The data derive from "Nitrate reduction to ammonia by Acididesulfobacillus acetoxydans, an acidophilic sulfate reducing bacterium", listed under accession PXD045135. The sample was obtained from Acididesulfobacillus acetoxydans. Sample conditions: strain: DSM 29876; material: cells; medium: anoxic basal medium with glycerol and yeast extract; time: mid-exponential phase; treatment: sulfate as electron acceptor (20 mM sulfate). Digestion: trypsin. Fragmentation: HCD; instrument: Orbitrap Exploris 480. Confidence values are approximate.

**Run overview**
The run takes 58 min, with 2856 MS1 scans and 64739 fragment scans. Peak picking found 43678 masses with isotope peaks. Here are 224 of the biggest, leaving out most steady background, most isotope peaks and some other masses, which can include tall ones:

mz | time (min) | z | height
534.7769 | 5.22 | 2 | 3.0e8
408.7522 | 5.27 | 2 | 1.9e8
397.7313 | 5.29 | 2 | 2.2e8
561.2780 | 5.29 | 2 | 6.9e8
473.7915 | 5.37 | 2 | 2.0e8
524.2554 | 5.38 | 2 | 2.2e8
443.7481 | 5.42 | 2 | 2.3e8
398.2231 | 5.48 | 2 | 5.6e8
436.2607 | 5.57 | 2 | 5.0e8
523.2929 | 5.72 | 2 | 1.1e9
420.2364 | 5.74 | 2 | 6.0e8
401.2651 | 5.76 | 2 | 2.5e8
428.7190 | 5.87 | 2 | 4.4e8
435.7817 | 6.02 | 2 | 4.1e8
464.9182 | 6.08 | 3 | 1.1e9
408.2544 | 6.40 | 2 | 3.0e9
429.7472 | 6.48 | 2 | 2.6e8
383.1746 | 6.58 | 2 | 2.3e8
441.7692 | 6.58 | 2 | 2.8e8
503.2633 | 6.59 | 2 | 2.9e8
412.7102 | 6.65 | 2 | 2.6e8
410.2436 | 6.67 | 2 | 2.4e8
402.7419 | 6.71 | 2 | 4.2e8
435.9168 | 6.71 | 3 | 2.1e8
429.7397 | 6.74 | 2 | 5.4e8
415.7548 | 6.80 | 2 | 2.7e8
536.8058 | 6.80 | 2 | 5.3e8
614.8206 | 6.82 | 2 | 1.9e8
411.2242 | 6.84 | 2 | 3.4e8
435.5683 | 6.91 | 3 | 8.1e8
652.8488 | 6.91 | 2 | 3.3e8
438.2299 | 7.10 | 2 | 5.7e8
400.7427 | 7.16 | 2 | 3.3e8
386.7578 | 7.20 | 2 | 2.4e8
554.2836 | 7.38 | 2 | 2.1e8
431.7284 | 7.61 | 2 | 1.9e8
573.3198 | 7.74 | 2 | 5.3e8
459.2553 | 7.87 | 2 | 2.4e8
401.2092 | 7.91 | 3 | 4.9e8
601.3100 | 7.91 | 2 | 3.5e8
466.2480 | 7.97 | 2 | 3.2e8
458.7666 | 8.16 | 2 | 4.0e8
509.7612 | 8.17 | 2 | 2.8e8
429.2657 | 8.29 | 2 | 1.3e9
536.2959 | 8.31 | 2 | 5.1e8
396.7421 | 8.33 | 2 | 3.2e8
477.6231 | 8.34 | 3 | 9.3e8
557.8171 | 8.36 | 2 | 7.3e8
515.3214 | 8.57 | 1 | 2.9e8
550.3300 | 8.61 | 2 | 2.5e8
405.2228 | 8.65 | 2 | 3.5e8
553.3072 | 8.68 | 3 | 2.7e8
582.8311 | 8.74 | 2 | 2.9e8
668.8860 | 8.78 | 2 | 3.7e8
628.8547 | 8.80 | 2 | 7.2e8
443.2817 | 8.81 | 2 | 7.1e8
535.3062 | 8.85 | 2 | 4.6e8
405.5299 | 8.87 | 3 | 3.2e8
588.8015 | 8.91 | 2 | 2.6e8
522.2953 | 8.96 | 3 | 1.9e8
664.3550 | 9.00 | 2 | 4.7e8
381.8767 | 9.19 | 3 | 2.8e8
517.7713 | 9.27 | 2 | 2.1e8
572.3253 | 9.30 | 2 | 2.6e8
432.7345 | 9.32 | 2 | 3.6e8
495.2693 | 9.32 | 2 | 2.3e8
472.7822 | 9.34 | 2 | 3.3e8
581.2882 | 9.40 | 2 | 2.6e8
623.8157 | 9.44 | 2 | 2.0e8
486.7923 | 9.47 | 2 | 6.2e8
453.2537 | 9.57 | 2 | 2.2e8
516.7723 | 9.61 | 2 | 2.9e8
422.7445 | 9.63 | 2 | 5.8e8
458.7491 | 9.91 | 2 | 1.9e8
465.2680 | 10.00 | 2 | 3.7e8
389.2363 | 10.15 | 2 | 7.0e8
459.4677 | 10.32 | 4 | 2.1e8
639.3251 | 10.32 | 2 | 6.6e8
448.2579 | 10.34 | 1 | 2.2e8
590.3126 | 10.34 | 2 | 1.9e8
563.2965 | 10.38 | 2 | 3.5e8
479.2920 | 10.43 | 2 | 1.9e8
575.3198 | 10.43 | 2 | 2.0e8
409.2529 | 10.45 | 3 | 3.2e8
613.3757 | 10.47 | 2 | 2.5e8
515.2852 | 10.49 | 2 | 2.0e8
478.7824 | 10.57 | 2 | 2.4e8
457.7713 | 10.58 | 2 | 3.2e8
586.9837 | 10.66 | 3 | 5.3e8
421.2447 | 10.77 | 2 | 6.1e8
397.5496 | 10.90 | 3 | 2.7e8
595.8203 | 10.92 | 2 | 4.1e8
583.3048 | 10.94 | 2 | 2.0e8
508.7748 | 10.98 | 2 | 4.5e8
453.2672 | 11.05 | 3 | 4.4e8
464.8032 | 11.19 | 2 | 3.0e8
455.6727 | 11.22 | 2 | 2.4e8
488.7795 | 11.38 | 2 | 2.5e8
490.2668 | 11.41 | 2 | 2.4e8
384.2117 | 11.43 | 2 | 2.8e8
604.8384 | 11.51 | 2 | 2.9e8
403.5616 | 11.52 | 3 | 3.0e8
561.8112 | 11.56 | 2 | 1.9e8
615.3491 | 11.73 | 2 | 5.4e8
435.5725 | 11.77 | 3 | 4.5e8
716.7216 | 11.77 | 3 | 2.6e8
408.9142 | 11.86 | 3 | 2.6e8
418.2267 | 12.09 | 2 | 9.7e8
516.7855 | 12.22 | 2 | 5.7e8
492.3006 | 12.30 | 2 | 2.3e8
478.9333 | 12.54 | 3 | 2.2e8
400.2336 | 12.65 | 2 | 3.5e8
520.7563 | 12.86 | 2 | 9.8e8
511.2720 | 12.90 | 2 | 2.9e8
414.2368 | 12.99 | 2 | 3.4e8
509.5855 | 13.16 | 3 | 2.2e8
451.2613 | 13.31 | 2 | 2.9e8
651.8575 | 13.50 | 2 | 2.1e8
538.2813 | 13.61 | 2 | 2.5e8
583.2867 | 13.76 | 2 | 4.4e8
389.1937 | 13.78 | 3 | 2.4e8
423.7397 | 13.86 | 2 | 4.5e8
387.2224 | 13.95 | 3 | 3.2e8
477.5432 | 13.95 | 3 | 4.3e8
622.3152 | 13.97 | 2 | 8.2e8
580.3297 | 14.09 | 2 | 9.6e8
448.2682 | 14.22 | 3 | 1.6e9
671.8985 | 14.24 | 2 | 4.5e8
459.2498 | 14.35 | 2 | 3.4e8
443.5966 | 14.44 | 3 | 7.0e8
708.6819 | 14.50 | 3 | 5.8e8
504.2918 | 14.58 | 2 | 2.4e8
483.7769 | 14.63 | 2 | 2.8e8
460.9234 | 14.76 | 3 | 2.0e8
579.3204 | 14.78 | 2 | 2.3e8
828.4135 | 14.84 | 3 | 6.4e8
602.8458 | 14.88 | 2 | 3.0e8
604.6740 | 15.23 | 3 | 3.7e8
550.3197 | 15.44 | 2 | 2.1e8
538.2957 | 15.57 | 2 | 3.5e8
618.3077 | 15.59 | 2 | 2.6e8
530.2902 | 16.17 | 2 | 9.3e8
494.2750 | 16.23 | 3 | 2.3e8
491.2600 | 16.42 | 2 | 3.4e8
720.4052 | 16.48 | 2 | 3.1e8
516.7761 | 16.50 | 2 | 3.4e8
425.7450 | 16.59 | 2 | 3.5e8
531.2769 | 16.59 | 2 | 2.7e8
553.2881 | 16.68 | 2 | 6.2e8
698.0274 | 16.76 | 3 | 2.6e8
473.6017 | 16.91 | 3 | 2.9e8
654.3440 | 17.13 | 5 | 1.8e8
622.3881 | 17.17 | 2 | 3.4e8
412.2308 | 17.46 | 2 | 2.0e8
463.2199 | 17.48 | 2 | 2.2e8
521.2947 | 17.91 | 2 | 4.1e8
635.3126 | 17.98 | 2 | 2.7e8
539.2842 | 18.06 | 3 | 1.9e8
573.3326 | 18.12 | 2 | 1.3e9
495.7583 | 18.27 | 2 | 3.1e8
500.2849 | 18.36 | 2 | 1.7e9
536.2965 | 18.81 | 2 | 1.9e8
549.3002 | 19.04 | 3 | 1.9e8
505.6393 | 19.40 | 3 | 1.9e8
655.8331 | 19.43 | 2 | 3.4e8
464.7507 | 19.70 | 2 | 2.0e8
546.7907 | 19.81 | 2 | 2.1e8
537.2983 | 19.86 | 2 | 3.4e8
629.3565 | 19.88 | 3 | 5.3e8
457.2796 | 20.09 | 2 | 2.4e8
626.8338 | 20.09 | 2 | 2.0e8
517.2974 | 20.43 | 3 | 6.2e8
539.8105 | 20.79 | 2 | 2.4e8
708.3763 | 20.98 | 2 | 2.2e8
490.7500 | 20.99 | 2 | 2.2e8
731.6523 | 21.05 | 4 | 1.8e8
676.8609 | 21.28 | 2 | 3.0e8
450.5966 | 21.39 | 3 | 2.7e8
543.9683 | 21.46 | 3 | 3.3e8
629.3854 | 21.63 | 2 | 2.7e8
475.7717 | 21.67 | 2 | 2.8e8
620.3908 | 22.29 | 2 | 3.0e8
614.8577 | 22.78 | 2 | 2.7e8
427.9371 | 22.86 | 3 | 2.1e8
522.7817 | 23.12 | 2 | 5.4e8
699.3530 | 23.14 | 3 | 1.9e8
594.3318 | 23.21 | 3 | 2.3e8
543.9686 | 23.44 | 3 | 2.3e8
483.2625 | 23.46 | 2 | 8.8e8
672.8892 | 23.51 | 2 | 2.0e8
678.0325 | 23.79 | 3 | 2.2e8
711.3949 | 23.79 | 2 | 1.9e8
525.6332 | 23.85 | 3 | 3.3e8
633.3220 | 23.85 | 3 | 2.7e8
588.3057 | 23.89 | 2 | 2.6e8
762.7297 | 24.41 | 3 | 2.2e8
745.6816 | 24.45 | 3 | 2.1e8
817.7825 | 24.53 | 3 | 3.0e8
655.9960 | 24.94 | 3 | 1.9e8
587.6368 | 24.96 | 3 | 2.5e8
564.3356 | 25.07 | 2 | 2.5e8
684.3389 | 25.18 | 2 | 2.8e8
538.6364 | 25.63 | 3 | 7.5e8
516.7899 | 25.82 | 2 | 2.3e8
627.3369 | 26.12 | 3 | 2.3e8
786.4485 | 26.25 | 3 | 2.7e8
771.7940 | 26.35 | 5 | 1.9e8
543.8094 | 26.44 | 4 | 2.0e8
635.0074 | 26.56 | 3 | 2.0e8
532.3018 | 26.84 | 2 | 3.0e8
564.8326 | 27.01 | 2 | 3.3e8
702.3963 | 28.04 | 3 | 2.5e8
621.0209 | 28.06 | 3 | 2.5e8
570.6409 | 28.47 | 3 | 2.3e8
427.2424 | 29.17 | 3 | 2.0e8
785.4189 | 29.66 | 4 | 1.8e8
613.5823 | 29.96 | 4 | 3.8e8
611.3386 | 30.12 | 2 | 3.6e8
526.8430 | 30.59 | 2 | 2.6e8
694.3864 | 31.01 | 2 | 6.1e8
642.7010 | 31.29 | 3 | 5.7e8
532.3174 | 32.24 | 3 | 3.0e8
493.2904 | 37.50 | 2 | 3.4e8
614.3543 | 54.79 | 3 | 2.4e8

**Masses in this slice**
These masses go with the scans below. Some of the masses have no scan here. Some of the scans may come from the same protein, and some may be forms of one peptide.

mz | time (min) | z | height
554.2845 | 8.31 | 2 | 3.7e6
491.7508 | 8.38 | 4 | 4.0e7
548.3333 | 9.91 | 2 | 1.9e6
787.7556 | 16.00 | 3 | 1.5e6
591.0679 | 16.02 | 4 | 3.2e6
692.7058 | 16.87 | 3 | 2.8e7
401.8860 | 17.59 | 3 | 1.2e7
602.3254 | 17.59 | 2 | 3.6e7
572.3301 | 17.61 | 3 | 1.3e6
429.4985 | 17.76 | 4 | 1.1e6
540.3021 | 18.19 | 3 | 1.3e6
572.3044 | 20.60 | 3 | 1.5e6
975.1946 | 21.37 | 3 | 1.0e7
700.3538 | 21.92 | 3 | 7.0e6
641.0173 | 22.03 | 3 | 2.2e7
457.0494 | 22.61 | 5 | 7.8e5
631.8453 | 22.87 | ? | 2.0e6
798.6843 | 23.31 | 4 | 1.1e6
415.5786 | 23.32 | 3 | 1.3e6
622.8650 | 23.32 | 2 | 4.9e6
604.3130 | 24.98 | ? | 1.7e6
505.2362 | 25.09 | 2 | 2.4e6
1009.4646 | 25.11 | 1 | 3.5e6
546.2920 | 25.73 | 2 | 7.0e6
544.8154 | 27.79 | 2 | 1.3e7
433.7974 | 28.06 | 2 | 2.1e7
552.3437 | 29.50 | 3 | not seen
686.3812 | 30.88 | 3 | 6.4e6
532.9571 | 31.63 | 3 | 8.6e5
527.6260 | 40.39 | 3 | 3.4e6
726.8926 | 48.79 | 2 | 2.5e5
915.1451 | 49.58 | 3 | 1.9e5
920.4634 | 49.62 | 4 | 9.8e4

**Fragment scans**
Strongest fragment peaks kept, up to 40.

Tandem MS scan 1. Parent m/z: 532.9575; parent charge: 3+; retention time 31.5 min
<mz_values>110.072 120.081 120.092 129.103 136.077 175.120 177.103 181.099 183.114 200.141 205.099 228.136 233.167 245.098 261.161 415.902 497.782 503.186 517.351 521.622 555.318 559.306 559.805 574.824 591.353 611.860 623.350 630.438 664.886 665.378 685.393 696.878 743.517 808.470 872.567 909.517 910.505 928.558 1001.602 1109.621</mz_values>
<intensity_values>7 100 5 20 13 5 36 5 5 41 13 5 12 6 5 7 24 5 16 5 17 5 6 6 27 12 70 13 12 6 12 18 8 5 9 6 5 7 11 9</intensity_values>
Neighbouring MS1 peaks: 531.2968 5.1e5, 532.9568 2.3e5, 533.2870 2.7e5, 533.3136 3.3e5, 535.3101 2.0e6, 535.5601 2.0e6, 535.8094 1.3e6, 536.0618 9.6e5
Proposed sequence: GFFPM(ox)EELLTLRK - near certain, 99%
Ion assignments: 120.081 = imm. F; 129.103 = y(1)-H2O; 177.103 = a(2); 200.141 = y(3)-NH3^2; 205.099 = b(2); 245.098 = internal-PM(ox); 415.902 = y(10)^3; 503.186 = internal-PM(ox)EE; 517.351 = y(4); 574.824 = y(9)^2; 591.353 = y(10)-CH4SO^2; 623.350 = y(10)^2; 630.438 = y(5); 664.886 = y(11)-CH4SO^2; 696.878 = y(11)^2; 743.517 = y(6); 872.567 = y(7); 1001.602 = y(8)

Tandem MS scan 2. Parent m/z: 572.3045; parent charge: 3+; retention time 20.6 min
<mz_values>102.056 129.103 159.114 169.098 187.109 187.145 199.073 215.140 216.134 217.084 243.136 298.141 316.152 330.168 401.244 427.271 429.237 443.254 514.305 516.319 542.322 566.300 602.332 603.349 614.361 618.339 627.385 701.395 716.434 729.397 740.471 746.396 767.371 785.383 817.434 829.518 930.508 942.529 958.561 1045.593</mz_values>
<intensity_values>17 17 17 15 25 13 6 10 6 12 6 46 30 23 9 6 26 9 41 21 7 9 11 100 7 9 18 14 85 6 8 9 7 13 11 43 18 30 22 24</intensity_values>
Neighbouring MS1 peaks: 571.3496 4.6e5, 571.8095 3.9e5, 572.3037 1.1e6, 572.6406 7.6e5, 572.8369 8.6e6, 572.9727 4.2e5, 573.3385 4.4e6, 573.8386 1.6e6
Proposed sequence: EEIRQEIAQWREK - very likely, 90%
Ion assignments: 102.056 = a(1); 129.103 = y(1)-H2O; 566.300 = precursor-H2O^3; 618.339 = y(4); 746.396 = y(5); 767.371 = b(6)-H2O; 785.383 = b(6); 817.434 = y(6)
Apparently also in the isolation window: VSELISKAGGIA/2 at m/z 572.83, with 187.109 = b(2); 316.152 = b(3); 429.237 = b(4); 516.319 = y(6); 542.322 = b(5); 603.349 = y(7); 716.434 = y(8); 829.518 = y(9); 942.529 = b(10); 958.561 = y(10); 1045.593 = y(11)

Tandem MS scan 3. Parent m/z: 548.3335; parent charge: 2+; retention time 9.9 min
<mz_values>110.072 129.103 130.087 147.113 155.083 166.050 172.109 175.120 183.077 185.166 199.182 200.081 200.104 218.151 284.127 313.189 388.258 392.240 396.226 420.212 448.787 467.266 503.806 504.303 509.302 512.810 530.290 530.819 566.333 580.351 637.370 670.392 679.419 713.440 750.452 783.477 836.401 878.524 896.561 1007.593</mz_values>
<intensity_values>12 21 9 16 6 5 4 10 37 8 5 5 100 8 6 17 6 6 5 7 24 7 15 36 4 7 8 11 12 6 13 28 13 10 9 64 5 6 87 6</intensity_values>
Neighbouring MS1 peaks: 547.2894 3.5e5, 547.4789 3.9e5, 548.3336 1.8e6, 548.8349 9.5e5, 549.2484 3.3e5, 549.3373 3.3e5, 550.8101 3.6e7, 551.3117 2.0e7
Proposed sequence: AQLLD(-h2o)GKAVAK - very likely, 85%
Ion assignments: 129.103 = y(1)-H2O; 130.087 = y(1)-NH3; 147.113 = y(1); 172.109 = a(2); 183.077 = b(2)-NH3; 200.104 = b(2); 218.151 = y(2); 313.189 = b(3); 388.258 = y(4); 392.240 = y(8)^2; 396.226 = internal-LD(-h2o)GK; 448.787 = y(9)^2; 503.806 = y(10)-H2O^2; 504.303 = y(10)-NH3^2; 512.810 = y(10)^2; 670.392 = y(7); 783.477 = y(8); 896.561 = y(9); 1007.593 = y(10)-NH3

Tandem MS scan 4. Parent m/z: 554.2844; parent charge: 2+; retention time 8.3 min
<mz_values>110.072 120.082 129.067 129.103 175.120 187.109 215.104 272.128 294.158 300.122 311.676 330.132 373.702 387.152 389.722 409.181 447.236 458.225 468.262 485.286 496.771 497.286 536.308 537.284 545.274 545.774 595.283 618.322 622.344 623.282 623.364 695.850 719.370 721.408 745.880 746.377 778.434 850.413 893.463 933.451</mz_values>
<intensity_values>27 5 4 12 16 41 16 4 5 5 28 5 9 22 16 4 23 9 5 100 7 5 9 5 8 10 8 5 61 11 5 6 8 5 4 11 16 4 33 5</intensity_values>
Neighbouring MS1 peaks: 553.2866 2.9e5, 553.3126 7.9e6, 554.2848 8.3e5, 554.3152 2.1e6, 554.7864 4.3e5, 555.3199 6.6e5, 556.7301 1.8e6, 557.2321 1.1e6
Proposed sequence: DVDGVHPVNR - near certain, 99%
Ion assignments: 110.072 = imm. H; 175.120 = y(1); 187.109 = a(2); 215.104 = b(2); 272.128 = internal-VDG; 294.158 = internal-GVH; 311.676 = y(5)^2; 330.132 = b(3); 387.152 = b(4); 389.722 = y(7)^2; 447.236 = y(8)^2; 458.225 = b(9)-H2O^2; 468.262 = y(4)-NH3; 485.286 = y(4); 496.771 = y(9)^2; 545.274 = precursor-H2O^2; 545.774 = precursor-NH3^2; 595.283 = a(6); 622.344 = y(5); 623.282 = b(6); 721.408 = y(6); 778.434 = y(7); 893.463 = y(8); 933.451 = b(9)

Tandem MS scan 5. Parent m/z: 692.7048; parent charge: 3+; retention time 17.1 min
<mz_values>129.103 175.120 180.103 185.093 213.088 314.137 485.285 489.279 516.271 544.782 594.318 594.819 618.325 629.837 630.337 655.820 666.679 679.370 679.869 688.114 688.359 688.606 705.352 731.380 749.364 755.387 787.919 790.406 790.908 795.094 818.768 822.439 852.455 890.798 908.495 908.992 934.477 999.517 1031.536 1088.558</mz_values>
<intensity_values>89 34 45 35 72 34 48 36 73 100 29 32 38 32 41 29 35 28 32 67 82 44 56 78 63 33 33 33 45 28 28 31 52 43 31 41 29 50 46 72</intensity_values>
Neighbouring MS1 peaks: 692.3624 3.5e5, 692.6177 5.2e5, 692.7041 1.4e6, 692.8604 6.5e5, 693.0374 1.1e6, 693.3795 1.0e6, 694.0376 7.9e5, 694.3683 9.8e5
Proposed sequence: IM(ox)AAVLPEKDVDGVHPVNR - very likely, 90%
Ion assignments: 175.120 = y(1); 485.285 = y(4); 618.325 = y(11)^2; 731.380 = y(13)^2; 787.919 = y(14)^2; 908.495 = y(17)^2; 908.992 = y(17)^2+i

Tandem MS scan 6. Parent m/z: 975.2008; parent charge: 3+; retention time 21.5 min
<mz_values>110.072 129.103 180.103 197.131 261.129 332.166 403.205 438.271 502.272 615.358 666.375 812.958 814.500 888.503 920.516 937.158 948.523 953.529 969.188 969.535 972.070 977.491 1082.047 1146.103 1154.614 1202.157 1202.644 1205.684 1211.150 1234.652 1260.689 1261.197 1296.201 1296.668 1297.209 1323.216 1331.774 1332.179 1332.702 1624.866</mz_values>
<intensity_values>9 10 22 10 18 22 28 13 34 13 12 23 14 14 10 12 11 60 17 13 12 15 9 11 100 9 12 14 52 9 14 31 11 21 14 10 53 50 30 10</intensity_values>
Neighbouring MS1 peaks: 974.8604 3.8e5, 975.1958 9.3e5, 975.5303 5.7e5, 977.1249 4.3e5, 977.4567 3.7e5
Proposed sequence: IM(ox)AAVLPEKDVDGVHPVNRGYILSGQK with an M+1 precursor - very likely, 90%
Ion assignments: 110.072 = imm. H; 129.103 = y(1)-H2O; 197.131 = b(2)-CH4SO; 261.129 = b(2); 332.166 = b(3); 403.205 = b(4); 438.271 = b(5)-CH4SO; 502.272 = b(5); 615.358 = b(6); 666.375 = y(12)^2; 812.958 = y(15)^2; 953.529 = precursor-CH4SO^3; 969.188 = precursor-NH3^3; 969.535 = b(9); 1146.103 = y(21)-NH3^2; 1154.614 = y(21)^2; 1202.157 = y(22)-H2O^2; 1202.644 = y(22)-NH3^2; 1211.150 = y(22)^2; 1260.689 = y(23)^2; 1261.197 = y(23)^2+i; 1296.201 = b(24)^2; 1323.216 = y(25)-NH3^2; 1331.774 = y(12)

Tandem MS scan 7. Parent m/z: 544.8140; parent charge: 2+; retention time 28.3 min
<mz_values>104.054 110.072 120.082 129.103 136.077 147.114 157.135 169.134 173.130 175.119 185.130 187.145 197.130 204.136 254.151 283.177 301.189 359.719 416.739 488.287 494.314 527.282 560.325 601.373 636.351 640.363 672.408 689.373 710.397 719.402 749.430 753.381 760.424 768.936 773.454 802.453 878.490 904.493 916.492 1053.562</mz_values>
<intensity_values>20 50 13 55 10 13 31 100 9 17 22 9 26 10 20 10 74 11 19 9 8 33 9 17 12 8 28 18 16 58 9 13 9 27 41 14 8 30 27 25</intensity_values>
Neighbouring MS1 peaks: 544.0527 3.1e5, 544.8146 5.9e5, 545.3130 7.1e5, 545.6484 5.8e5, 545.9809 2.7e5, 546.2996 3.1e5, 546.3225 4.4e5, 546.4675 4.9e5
Proposed sequence: ALMTALEIAR - near certain, 99%
Ion assignments: 104.054 = imm. M; 157.135 = a(2); 175.119 = y(1); 185.130 = b(2); 301.189 = y(5)^2; 488.287 = y(4); 601.373 = y(5); 672.408 = y(6); 773.454 = y(7); 904.493 = y(8)

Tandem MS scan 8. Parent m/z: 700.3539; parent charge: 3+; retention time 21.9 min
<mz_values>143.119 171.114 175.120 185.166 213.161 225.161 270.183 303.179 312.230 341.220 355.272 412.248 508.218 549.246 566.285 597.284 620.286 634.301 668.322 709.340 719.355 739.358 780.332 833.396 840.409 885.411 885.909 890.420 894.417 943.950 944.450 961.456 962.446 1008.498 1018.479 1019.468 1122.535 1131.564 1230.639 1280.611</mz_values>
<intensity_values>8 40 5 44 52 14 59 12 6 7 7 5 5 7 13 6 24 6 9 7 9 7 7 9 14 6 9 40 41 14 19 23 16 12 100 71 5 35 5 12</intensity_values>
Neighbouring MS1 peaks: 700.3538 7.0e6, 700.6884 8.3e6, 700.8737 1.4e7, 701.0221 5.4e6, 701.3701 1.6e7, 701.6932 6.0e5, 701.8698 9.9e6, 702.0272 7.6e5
Proposed sequence: VIVPDSAHGTNPATAAMAGYR - near certain, 99%
Ion assignments: 175.120 = y(1); 185.166 = a(2); 213.161 = b(2); 312.230 = b(3); 508.218 = internal-PDSAH; 597.284 = y(5); 668.322 = y(6); 709.340 = y(14)^2; 739.358 = y(7); 840.409 = y(8); 885.411 = y(18)-H2O^2; 885.909 = y(18)-NH3^2; 894.417 = y(18)^2; 943.950 = y(19)^2; 944.450 = y(19)^2+i; 1008.498 = y(10); 1122.535 = y(11); 1280.611 = y(13)
Apparently also in the isolation window: VAVLGAGNVAMDGAR/2 at m/z 700.87, with 171.114 = b(2); 270.183 = b(3); 303.179 = y(3); 549.246 = y(5); 620.286 = y(6); 719.355 = y(7); 833.396 = y(8); 890.420 = y(9); 961.456 = y(10); 1018.479 = y(11); 1131.564 = y(12); 1230.639 = y(13)

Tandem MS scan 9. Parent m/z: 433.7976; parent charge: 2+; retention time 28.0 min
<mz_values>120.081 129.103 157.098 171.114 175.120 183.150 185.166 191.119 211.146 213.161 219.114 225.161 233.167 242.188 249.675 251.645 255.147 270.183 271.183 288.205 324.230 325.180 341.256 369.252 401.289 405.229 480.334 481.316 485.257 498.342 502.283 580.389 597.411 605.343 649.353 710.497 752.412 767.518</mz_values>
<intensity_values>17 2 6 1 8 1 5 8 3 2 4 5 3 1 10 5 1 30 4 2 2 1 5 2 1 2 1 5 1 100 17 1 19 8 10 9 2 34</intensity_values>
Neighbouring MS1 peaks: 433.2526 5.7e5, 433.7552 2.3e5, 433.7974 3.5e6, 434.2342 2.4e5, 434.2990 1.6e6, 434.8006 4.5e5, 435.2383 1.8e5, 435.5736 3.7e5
Proposed sequence: VGLVPILR - near certain, 99%
Ion assignments: 129.103 = a(2); 157.098 = b(2); 171.114 = internal-GL; 175.120 = y(1); 183.150 = internal-PI-CO; 185.166 = internal-LV-CO; 211.146 = internal-PI; 213.161 = internal-LV; 242.188 = a(3); 249.675 = y(4)^2; 270.183 = b(3); 288.205 = y(2); 324.230 = internal-PIL; 341.256 = a(4); 369.252 = b(4); 401.289 = y(3); 480.334 = y(4)-H2O; 481.316 = y(4)-NH3; 498.342 = y(4); 580.389 = y(5)-NH3; 597.411 = y(5); 710.497 = y(6); 767.518 = y(7)

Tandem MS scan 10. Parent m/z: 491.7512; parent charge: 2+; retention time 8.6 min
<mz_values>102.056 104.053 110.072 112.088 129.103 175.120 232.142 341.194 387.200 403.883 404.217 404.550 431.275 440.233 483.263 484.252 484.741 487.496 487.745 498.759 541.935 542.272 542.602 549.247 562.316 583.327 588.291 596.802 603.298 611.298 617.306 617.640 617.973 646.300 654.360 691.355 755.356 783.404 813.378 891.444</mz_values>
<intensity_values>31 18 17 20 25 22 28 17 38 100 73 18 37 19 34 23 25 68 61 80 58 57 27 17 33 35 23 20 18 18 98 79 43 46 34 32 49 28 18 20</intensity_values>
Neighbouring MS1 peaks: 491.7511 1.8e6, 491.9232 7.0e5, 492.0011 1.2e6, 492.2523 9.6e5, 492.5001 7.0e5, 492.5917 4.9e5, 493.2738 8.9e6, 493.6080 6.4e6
Proposed sequence: no confident match
Several fragments fit a peptide of similar m/z: RTEPVAEEMGKAR/3 at m/z 491.92, with 175.120 = y(1); 387.200 = b(3); 431.275 = y(4); 484.252 = b(4); 562.316 = y(5); 654.360 = b(6); 691.355 = y(6); 783.404 = b(7)

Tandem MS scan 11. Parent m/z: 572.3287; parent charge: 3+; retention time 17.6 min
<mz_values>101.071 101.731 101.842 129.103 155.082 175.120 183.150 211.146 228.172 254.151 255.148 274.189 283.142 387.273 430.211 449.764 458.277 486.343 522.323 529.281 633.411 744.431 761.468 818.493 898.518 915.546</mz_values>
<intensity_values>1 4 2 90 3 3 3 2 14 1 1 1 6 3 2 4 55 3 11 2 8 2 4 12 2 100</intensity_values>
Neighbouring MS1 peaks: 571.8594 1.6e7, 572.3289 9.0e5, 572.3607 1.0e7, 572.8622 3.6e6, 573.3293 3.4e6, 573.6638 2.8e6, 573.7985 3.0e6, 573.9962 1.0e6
Proposed sequence: NLKSYGVHTLDLAKR - toss-up, 60%
Ion assignments: 175.120 = y(1); 744.431 = y(13)^2
Apparently also in the isolation window: VKPGQFVIVR/2 at m/z 571.86, with 228.172 = b(2); 274.189 = y(2); 387.273 = y(3); 486.343 = y(4); 633.411 = y(5); 761.468 = y(6); 818.493 = y(7); 915.546 = y(8)

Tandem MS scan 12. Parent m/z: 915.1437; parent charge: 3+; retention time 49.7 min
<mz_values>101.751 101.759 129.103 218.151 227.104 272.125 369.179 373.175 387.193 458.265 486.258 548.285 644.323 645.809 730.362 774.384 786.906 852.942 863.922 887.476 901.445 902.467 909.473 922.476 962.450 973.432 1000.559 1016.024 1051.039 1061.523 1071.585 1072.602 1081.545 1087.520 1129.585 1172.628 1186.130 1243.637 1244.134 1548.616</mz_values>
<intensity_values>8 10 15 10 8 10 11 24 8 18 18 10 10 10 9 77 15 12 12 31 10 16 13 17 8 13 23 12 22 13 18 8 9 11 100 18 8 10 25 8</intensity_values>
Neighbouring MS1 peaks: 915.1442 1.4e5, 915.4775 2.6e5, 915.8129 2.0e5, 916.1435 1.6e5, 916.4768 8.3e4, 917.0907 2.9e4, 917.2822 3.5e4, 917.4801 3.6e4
Proposed sequence: TGVDLPELDVPGQDLTALLPEEMLR + a sodium ion in place of a proton (+21.982 Da) (site open) - toss-up, 40%
Ion assignments: 227.104 = internal-PE; 272.125 = internal-GVD; 369.179 = internal-DVPG; 373.175 = b(4); 458.265 = a(5); 486.258 = b(5); 548.285 = y(4); 774.384 = y(6); 852.942 = y(15)^2; 887.476 = y(7); 902.467 = y(16)^2; 909.473 = precursor-NH3^3; 922.476 = b(9)-H2O; 1000.559 = y(8); 1071.585 = y(9); 1129.585 = y(20)^2; 1172.628 = y(10); 1186.130 = y(21)^2; 1243.637 = y(22)^2; 1244.134 = y(22)^2+i

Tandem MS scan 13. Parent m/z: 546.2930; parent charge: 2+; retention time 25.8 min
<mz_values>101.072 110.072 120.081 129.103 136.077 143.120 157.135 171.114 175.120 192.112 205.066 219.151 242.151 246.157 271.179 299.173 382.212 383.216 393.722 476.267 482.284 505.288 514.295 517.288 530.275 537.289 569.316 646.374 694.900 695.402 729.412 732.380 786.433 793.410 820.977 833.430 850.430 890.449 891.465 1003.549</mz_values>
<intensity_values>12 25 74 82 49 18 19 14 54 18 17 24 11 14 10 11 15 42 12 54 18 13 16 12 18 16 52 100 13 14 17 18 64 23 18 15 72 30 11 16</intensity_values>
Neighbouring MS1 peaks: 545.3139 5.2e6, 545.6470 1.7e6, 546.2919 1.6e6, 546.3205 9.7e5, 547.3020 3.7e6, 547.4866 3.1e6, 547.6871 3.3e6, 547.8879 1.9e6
Proposed sequence: AGLGM(ox)VAGMLR - near certain, 99%
Ion assignments: 101.072 = a(2); 175.120 = y(1); 242.151 = b(3); 271.179 = y(2)-NH3; 299.173 = b(4); 382.212 = b(5)-CH4SO; 476.267 = y(4); 514.295 = precursor-CH4SO^2; 530.275 = y(5)-NH3; 537.289 = precursor-H2O^2; 646.374 = y(6); 729.412 = y(7)-CH4SO; 786.433 = y(8)-CH4SO; 793.410 = y(7); 850.430 = y(8)
Apparently also in the isolation window: KLELREPIKALGTYSVHAR/4 at m/z 546.07, with 246.157 = y(2); 383.216 = y(3); 482.284 = y(4); 569.316 = y(5); 732.380 = y(6); 833.430 = y(7); 890.449 = y(8)

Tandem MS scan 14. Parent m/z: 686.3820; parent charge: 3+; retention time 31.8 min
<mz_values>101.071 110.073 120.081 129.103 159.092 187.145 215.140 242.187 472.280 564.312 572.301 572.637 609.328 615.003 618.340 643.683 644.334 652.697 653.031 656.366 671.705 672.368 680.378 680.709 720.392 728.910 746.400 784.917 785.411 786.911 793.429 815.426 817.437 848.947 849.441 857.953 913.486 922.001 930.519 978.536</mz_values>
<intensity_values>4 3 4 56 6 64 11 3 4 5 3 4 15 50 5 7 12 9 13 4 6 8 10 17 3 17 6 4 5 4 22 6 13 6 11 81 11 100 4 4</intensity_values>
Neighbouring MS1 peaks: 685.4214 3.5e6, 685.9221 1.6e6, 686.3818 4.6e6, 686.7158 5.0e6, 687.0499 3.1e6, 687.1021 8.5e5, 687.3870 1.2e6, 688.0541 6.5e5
Against scan 2, the neutral mass is about 342.23 Da heavier. The peaks in common include that scan's y(4), y(5) and y(6).
Proposed sequence: TLKEEIRQEIAQWREK - near certain, 99%
Ion assignments: 101.071 = imm. Q; 129.103 = y(1)-H2O; 159.092 = imm. W; 187.145 = a(2); 215.140 = b(2); 242.187 = internal-LK; 472.280 = b(4); 564.312 = b(9)^2; 572.301 = y(13)^3; 572.637 = y(13)^3+i; 615.003 = y(14)^3; 618.340 = y(4); 652.697 = y(15)^3; 653.031 = y(15)^3+i; 656.366 = b(11)^2; 672.368 = y(10)^2; 680.378 = precursor-H2O^3; 680.709 = precursor-NH3^3; 728.910 = y(11)^2; 746.400 = y(5); 784.917 = y(12)-NH3^2; 793.429 = y(12)^2; 817.437 = y(6); 848.947 = y(13)-H2O^2; 849.441 = y(13)-NH3^2; 857.953 = y(13)^2; 922.001 = y(14)^2; 930.519 = y(7); 978.536 = y(15)^2

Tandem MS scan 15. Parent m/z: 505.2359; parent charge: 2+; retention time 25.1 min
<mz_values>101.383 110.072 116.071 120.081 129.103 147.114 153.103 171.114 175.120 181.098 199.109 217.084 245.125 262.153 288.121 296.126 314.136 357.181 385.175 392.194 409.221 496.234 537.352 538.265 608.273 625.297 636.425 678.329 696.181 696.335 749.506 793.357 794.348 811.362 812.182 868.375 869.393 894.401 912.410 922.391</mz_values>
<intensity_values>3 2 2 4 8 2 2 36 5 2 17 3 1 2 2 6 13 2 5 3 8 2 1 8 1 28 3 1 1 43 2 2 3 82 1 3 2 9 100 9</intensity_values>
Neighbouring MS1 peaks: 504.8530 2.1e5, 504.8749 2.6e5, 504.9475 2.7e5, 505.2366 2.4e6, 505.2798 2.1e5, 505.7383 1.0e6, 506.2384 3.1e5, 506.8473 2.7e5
Proposed sequence: PTDASEFSR - near certain, 99%
Ion assignments: 120.081 = imm. F; 171.114 = a(2); 175.120 = y(1); 181.098 = b(2)-H2O; 199.109 = b(2); 217.084 = internal-TD; 245.125 = y(2)-NH3; 262.153 = y(2); 288.121 = internal-TDA; 296.126 = b(3)-H2O; 314.136 = b(3); 357.181 = a(4); 385.175 = b(4); 392.194 = y(3)-NH3; 409.221 = y(3); 496.234 = precursor-H2O^2; 538.265 = y(4); 608.273 = y(5)-NH3; 625.297 = y(5); 678.329 = y(6)-H2O; 696.335 = y(6); 793.357 = y(7)-H2O; 811.362 = y(7); 894.401 = y(8)-H2O; 912.410 = y(8)

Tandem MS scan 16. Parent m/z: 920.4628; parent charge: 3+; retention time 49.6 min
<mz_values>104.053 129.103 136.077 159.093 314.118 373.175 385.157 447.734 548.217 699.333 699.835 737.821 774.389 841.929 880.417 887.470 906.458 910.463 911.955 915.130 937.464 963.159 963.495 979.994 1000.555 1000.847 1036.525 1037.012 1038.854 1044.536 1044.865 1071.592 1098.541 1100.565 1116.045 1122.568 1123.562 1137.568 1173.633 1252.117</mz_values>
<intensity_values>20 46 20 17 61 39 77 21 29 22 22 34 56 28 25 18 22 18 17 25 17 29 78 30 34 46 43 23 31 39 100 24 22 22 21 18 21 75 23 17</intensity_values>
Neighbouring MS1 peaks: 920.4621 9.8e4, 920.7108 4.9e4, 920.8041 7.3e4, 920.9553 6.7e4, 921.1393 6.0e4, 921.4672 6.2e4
Proposed sequence: TGVDLPELDVPGQDLTALLPEEMLR with a potassium ion in place of a proton (+37.956 Da) (unlocalised) - toss-up, 40%
Ion assignments: 104.053 = imm. M; 373.175 = b(4); 774.389 = y(6); 887.470 = y(7); 910.463 = y(16)^2; 1000.555 = y(8); 1071.592 = y(9); 1137.568 = y(20)^2

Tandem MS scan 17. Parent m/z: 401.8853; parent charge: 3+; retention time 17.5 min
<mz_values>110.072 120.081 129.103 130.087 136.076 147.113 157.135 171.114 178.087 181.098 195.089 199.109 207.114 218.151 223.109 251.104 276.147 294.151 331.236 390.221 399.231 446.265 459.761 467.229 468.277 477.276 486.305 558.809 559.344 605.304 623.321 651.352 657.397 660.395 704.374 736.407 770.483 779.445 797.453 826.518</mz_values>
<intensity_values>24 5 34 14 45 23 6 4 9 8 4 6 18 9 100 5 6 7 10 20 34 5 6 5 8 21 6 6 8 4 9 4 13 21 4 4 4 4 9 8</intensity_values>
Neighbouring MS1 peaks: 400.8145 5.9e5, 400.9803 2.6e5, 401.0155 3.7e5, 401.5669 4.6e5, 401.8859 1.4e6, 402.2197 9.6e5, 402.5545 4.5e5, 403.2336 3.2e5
Proposed sequence: SYGVHTLDLAK - near certain, 99%
Ion assignments: 110.072 = imm. H; 129.103 = y(1)-H2O; 130.087 = y(1)-NH3; 136.076 = imm. Y; 147.113 = y(1); 218.151 = y(2); 223.109 = a(2); 251.104 = b(2); 331.236 = y(3); 399.231 = y(7)^2; 446.265 = y(4); 467.229 = internal-HTLD; 477.276 = y(9)^2; 558.809 = y(10)^2; 559.344 = y(5); 660.395 = y(6); 779.445 = y(7)-H2O; 797.453 = y(7)

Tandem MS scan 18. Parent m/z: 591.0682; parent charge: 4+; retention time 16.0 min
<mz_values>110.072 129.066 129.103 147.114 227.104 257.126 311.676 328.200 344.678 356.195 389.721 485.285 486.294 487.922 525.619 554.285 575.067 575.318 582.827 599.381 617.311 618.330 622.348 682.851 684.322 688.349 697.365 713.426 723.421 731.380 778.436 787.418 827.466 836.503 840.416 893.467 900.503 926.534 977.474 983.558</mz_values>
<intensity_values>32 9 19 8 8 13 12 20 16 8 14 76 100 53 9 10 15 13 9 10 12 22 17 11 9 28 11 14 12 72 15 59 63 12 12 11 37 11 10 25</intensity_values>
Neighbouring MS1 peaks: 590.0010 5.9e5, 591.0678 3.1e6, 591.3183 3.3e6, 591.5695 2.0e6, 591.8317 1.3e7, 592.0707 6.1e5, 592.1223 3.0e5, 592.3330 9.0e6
Compared with scan 5, the neutral mass is about 285.15 Da heavier. Shared peaks include that scan's y(4), y(11)^2 and y(13)^2.
Proposed sequence: ERIM(ox)AAVLPEKDVDGVHPVNR - near certain, 99%
Ion assignments: 110.072 = imm. H; 227.104 = internal-PE; 311.676 = y(5)^2; 344.678 = b(6)^2; 389.721 = y(7)^2; 485.285 = y(4); 487.922 = y(13)^3; 525.619 = y(14)^3; 554.285 = y(10)^2; 575.067 = precursor-CH4SO^4; 575.318 = precursor-CH4SO^4+i; 617.311 = b(5); 618.330 = y(11)^2; 622.348 = y(5); 682.851 = y(12)^2; 684.322 = internal-PEKDVD; 688.349 = b(6); 723.421 = b(7)-CH4SO; 731.380 = y(13)^2; 778.436 = y(7); 787.418 = b(7); 836.503 = b(8)-CH4SO; 893.467 = y(8); 900.503 = b(8)

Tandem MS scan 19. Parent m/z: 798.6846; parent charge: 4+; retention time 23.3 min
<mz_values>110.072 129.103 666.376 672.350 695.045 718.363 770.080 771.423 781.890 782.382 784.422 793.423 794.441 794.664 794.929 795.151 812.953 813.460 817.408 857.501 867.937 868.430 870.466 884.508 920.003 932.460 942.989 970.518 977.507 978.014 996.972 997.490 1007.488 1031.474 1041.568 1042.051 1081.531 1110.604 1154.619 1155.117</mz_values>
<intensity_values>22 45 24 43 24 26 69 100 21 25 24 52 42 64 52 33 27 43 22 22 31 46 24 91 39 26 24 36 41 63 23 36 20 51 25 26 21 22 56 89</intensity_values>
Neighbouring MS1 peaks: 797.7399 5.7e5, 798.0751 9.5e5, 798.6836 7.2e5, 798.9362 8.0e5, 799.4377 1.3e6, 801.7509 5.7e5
Proposed sequence: ERIMAAVLPEKDVDGVHPVNRGYILSGQK - very likely, 90%
Ion assignments: 110.072 = imm. H; 129.103 = y(1)-H2O; 666.376 = y(12)^2; 672.350 = b(6); 770.080 = y(21)^3; 771.423 = b(7); 784.422 = b(14)^2; 794.441 = precursor-NH3^4; 812.953 = y(15)^2; 813.460 = y(15)^2+i; 870.466 = y(16)^2; 884.508 = b(8); 920.003 = y(17)^2; 970.518 = b(18)-H2O^2; 977.507 = y(18)^2; 978.014 = y(18)^2+i; 1041.568 = y(19)^2; 1110.604 = b(10); 1154.619 = y(21)^2; 1155.117 = b(21)-H2O^2

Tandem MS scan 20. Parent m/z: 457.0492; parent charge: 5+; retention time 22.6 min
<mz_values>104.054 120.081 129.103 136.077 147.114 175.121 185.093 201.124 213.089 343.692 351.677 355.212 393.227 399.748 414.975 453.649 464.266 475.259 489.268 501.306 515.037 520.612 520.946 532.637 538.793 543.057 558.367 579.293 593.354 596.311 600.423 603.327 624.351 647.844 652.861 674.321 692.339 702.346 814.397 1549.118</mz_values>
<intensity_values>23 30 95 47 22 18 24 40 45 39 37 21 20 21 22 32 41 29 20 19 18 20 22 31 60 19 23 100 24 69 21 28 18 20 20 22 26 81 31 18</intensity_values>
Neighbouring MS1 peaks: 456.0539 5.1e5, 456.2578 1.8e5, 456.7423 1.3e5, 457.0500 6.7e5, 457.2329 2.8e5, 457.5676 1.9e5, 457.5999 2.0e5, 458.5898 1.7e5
Proposed sequence: RKENGKYTLDYDRPLSIGR - very likely, 90%
Ion assignments: 136.077 = imm. Y; 175.121 = y(1); 399.748 = y(7)^2; 453.649 = precursor-NH3^5; 489.268 = b(8)^2; 538.793 = y(9)^2; 596.311 = y(10)^2; 603.327 = b(10)^2; 652.861 = y(11)^2

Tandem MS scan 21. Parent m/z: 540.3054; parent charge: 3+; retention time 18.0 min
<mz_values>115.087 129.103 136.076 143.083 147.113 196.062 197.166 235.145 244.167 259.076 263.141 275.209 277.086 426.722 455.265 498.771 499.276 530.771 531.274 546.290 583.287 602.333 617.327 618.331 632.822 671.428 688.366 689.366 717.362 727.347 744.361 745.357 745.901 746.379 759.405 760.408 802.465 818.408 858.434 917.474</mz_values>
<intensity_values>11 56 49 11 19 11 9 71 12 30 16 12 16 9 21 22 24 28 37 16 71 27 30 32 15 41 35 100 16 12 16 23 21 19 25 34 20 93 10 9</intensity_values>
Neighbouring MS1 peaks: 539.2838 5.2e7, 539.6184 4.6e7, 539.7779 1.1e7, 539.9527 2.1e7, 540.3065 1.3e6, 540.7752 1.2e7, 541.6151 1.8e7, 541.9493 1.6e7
Proposed sequence: KILVPTDASEFSRR - very likely, 90%
Ion assignments: 426.722 = y(7)^2; 583.287 = y(10)^2; 632.822 = y(11)^2; 689.366 = y(12)^2; 745.901 = y(13)^2
Apparently also in the isolation window: YVTDFPNPK/2 at m/z 540.78, with 147.113 = y(1); 244.167 = y(2); 263.141 = b(2); 455.265 = y(4); 602.333 = y(5); 717.362 = y(6); 818.408 = y(7); 917.474 = y(8)

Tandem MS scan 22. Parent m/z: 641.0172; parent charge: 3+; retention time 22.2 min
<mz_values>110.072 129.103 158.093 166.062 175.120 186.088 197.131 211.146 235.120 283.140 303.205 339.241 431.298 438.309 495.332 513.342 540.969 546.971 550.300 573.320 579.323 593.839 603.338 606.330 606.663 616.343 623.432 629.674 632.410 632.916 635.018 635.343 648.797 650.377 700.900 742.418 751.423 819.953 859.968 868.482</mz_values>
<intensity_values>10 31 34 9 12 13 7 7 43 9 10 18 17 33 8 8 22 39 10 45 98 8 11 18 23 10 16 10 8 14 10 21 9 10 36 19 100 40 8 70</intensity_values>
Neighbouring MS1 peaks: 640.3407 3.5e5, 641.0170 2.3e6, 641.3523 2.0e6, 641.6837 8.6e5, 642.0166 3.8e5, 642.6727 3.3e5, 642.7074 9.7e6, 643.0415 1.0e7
Proposed sequence: NAPHTTLVSRLDEVAAAR - very likely, 90%
Ion assignments: 110.072 = imm. H; 158.093 = a(2); 175.120 = y(1); 186.088 = b(2); 235.120 = internal-PH; 283.140 = b(3); 546.971 = y(15)^3; 550.300 = internal-PHTTL; 579.323 = y(16)^3; 593.839 = y(11)^2; 616.343 = y(6); 635.018 = precursor-H2O^3; 635.343 = precursor-NH3^3; 650.377 = y(12)^2; 700.900 = y(13)^2; 742.418 = y(14)-H2O^2; 751.423 = y(14)^2; 819.953 = y(15)^2; 859.968 = y(16)-NH3^2; 868.482 = y(16)^2

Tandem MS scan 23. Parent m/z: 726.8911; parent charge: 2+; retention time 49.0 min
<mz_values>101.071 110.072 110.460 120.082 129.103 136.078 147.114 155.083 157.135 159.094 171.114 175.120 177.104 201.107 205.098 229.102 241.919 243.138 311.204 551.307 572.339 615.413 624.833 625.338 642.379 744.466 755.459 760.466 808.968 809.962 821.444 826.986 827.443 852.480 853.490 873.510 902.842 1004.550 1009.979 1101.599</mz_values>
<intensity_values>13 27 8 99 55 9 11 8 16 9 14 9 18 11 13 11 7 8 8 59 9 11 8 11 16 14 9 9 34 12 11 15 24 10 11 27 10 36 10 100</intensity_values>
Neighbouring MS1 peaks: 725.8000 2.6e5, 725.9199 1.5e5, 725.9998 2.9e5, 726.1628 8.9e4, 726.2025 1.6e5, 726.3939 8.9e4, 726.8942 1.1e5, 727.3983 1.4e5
Compared with scan 1, this peptide measures about 144.08 Da lighter. The peaks in common include scan 1's b(2). Moved by the same mass, divided by the ion's charge: that scan's y(10)^2 to 551.307 (y(9)^2 here), y(11)^2 to 624.833 (y(10)^2 here).
Proposed sequence: GFFPMEELLTLR - near certain, 99%
Ion assignments: 120.082 = imm. F; 175.120 = y(1); 177.104 = a(2); 201.107 = internal-PM-CO; 205.098 = b(2); 229.102 = internal-PM; 551.307 = y(9)^2; 615.413 = y(5); 624.833 = y(10)^2; 625.338 = y(10)^2+i; 744.466 = y(6); 873.510 = y(7); 1004.550 = y(8); 1101.599 = y(9)

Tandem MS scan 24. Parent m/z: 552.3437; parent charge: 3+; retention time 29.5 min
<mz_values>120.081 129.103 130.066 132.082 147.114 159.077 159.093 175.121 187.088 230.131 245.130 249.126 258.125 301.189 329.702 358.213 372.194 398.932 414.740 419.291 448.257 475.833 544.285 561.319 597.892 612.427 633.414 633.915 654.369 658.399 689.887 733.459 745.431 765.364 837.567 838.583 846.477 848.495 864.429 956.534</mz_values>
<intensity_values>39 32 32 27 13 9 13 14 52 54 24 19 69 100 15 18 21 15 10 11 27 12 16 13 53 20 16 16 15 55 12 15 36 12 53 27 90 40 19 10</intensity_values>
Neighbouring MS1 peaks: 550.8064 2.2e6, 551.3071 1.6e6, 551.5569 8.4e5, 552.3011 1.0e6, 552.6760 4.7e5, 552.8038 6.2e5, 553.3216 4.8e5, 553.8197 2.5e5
Proposed sequence: EFLAPFLPKPLVKR - very likely, 90%
Ion assignments: 120.081 = imm. F; 175.121 = y(1); 249.126 = a(2); 358.213 = internal-PFL; 372.194 = b(3)-H2O; 419.291 = y(7)^2; 475.833 = y(8)^2; 597.892 = y(10)^2; 612.427 = y(5); 633.414 = y(11)^2; 633.915 = y(11)^2+i
Apparently also in the isolation window: AWTSPLFPGK/2 at m/z 552.30, with 147.114 = y(1); 258.125 = b(2); 301.189 = y(3); 448.257 = y(4); 658.399 = y(6); 745.431 = y(7); 846.477 = y(8)

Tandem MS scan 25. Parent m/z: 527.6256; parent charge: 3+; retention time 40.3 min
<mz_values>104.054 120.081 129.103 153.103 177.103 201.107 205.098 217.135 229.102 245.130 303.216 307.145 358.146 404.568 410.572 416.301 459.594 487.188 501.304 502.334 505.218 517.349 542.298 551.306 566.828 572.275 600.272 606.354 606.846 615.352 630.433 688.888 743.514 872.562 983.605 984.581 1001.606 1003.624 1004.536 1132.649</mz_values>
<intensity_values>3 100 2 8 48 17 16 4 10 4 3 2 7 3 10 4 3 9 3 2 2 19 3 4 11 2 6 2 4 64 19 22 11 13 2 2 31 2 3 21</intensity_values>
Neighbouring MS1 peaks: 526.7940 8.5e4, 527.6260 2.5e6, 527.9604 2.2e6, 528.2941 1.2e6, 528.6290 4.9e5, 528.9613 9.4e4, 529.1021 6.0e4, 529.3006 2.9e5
Against scan 1, the neutral mass is about 16.00 Da lighter. Shared peaks include scan 1's b(2), y(4), y(5), y(6), y(7) and y(8). Shifted by that mass, divided by the ion's charge: that scan's y(9)^2 to 566.828, y(10)^2 to 615.352, y(10)^3 to 410.572, y(11)^2 to 688.888.
Proposed sequence: GFFPMEELLTLRK - near certain, 99%
Ion assignments: 104.054 = imm. M; 120.081 = imm. F; 129.103 = y(1)-H2O; 177.103 = a(2); 201.107 = internal-PM-CO; 205.098 = b(2); 217.135 = internal-FP-CO; 229.102 = internal-PM; 245.130 = internal-FP; 303.216 = y(2); 358.146 = internal-PME; 410.572 = y(10)^3; 416.301 = y(3); 459.594 = y(11)^3; 487.188 = internal-PMEE; 501.304 = y(8)^2; 505.218 = internal-FPME; 517.349 = y(4); 566.828 = y(9)^2; 600.272 = internal-PMEEL; 606.354 = y(10)-H2O^2; 606.846 = y(10)-NH3^2; 615.352 = y(10)^2; 630.433 = y(5); 688.888 = y(11)^2; 743.514 = y(6); 872.562 = y(7); 983.605 = y(8)-H2O; 984.581 = y(8)-NH3; 1001.606 = y(8); 1132.649 = y(9)

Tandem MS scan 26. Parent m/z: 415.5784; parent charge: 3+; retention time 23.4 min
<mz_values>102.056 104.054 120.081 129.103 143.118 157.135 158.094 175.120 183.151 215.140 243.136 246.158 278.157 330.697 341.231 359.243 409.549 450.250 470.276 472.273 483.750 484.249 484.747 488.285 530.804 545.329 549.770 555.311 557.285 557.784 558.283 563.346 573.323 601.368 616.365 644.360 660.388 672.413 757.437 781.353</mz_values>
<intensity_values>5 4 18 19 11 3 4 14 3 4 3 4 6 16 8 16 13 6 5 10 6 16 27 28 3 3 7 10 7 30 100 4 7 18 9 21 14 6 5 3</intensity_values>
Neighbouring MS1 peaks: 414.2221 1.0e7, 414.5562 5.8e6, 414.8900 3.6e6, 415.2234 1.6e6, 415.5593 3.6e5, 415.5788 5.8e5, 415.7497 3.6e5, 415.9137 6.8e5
Relative to scan 7, this peptide measures about 156.10 Da heavier. The peaks in common include that scan's y(1), y(4), y(5) and y(6). Moved by the same mass: scan 7's b(2) to 341.231 (b(3) here).
Proposed sequence: RALMTALEIAR - near certain, 99%
Ion assignments: 102.056 = imm. E; 104.054 = imm. M; 158.094 = y(1)-NH3; 175.120 = y(1); 246.158 = y(2); 278.157 = b(5)-H2O^2; 341.231 = b(3); 359.243 = y(3); 470.276 = y(4)-H2O; 472.273 = b(4); 488.285 = y(4); 545.329 = a(5); 555.311 = b(5)-H2O; 573.323 = b(5); 601.368 = y(5); 616.365 = a(6); 644.360 = b(6); 672.413 = y(6); 757.437 = b(7)

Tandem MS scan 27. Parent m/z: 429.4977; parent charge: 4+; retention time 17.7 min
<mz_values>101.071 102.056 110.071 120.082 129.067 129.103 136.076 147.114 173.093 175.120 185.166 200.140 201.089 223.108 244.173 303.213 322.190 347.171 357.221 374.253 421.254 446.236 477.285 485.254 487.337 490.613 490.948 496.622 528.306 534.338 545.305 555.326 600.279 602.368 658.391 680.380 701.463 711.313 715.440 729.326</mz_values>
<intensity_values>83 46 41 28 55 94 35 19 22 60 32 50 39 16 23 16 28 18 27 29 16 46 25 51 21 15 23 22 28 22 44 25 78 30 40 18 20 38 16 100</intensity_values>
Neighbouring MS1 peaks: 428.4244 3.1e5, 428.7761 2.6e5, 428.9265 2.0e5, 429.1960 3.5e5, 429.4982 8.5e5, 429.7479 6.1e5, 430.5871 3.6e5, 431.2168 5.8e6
Proposed sequence: NLKSYGVHTLDLAKR - near certain, 99%
Ion assignments: 110.071 = imm. H; 136.076 = imm. Y; 175.120 = y(1); 200.140 = a(2); 244.173 = y(4)^2; 303.213 = y(2); 357.221 = y(3)-NH3; 374.253 = y(3); 477.285 = y(8)^2; 487.337 = y(4); 496.622 = y(13)^3; 555.326 = y(10)^2; 602.368 = y(5); 680.380 = y(12)^2; 715.440 = y(6)

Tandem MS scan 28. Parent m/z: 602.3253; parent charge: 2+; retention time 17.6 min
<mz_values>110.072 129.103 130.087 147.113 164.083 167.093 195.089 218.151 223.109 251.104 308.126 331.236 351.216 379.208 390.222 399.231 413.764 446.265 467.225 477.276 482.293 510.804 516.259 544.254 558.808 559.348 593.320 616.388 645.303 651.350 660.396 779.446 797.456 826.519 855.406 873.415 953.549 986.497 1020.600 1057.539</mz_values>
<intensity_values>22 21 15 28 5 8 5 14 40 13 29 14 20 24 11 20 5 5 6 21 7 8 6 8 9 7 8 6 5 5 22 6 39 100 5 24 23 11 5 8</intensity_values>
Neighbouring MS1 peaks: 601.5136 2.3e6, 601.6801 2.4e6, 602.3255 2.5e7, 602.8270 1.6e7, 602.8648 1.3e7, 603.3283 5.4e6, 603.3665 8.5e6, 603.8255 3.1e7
The same neutral mass as scan 17, at another charge and at about the same time. Recurring here: scan 17's y(3), y(4), y(5), y(6), y(7), y(7)^2, y(9)^2 and y(10)^2.
Proposed sequence: SYGVHTLDLAK - near certain, 99%
Ion assignments: 110.072 = imm. H; 129.103 = y(1)-H2O; 130.087 = y(1)-NH3; 147.113 = y(1); 218.151 = y(2); 223.109 = a(2); 251.104 = b(2); 308.126 = b(3); 331.236 = y(3); 390.222 = y(7)-H2O^2; 399.231 = y(7)^2; 446.265 = y(4); 467.225 = internal-HTLD; 477.276 = y(9)^2; 516.259 = a(5); 544.254 = b(5); 558.808 = y(10)^2; 559.348 = y(5); 593.320 = precursor-H2O^2; 645.303 = b(6); 660.396 = y(6); 779.446 = y(7)-H2O; 797.456 = y(7); 855.406 = b(8)-H2O; 873.415 = b(8); 953.549 = y(9); 986.497 = b(9); 1057.539 = b(10)

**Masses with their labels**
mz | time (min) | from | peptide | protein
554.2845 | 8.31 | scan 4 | DVDGVHPVNR | folD
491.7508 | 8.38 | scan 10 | not assigned | -
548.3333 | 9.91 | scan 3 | AQLLD(-h2o)GKAVAK | folD
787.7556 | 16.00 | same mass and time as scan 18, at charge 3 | ERIM(ox)AAVLPEKDVDGVHPVNR | folD
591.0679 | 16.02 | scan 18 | ERIM(ox)AAVLPEKDVDGVHPVNR | folD
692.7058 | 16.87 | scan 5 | IM(ox)AAVLPEKDVDGVHPVNR | folD
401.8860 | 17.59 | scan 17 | SYGVHTLDLAK | gcvPB
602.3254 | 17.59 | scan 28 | SYGVHTLDLAK | gcvPB
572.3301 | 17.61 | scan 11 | NLKSYGVHTLDLAKR (uncertain) | gcvPB, if the peptide is right
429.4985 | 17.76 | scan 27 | NLKSYGVHTLDLAKR | gcvPB
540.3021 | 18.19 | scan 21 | KILVPTDASEFSRR | Universal stress protein (A0A8S0W1W5)
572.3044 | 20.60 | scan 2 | EEIRQEIAQWREK | folD
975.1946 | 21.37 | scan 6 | IM(ox)AAVLPEKDVDGVHPVNRGYILSGQK with an M+1 precursor | folD
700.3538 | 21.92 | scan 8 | VIVPDSAHGTNPATAAMAGYR | gcvPB
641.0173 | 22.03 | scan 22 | NAPHTTLVSRLDEVAAAR | gcvPB
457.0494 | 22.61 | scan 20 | RKENGKYTLDYDRPLSIGR | gcvPB
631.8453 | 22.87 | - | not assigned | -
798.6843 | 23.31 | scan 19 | ERIMAAVLPEKDVDGVHPVNRGYILSGQK | folD
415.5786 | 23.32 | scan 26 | RALMTALEIAR | Universal stress protein (A0A8S0W1W5)
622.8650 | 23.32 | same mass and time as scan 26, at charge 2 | RALMTALEIAR | Universal stress protein (A0A8S0W1W5)
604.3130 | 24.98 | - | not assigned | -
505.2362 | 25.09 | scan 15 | PTDASEFSR | Universal stress protein (A0A8S0W1W5)
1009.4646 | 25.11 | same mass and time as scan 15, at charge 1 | PTDASEFSR | Universal stress protein (A0A8S0W1W5)
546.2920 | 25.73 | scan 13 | AGLGM(ox)VAGMLR | upp
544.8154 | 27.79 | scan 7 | ALMTALEIAR | Universal stress protein (A0A8S0W1W5)
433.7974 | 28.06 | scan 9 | VGLVPILR | upp
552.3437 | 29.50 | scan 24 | EFLAPFLPKPLVKR | gcvPB
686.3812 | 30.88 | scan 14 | TLKEEIRQEIAQWREK | folD
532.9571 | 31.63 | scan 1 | GFFPM(ox)EELLTLRK | 1-deoxy-D-xylulose-5-phosphate synthase (A0A8S0WIC9)
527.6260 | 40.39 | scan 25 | GFFPMEELLTLRK | 1-deoxy-D-xylulose-5-phosphate synthase (A0A8S0WIC9)
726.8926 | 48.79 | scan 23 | GFFPMEELLTLR | 1-deoxy-D-xylulose-5-phosphate synthase (A0A8S0WIC9)
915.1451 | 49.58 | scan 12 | TGVDLPELDVPGQDLTALLPEEMLR with a sodium ion in place of a proton (+21.982 Da); the site is not settled (only a guess) | gcvPB, if the peptide is right
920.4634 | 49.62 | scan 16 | TGVDLPELDVPGQDLTALLPEEMLR plus a potassium ion in place of a proton (+37.956 Da), site not determined (only a guess) | gcvPB, if the peptide is right

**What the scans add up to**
- Scans 1, 23 and 25: 2 peptides of 1-deoxy-D-xylulose-5-phosphate synthase (DEACI_0479, A0A8S0WIC9). These scans cover residues 84-96 of its 272 residues.
- Scans 2, 3, 4, 5, 6, 14, 18 and 19: 8 peptides of Bifunctional protein FolD (folD, A0A8S0WGR9). These scans cover residues 2-28 and 106-134 of its 284 residues.
- Scans 7, 15, 21 and 26: 4 peptides of Universal stress protein (DEACI_0687, A0A8S0W1W5). These scans cover residues 7-30 of its 145 residues.
- Scans 8, 17, 20, 22, 24, 27 and 28: 6 peptides of Probable glycine dehydrogenase (decarboxylating) subunit 2 (gcvPB, A0A8S0X104). These scans cover residues 165-185, 292-323, 389-403 and 460-477 of its 487 residues. Scans 11, 12 and 16 may belong here too.
- Scans 9 and 13: 2 peptides of Uracil phosphoribosyltransferase (upp, A0A8S0W1Q9). These scans cover residues 72-90 of its 209 residues.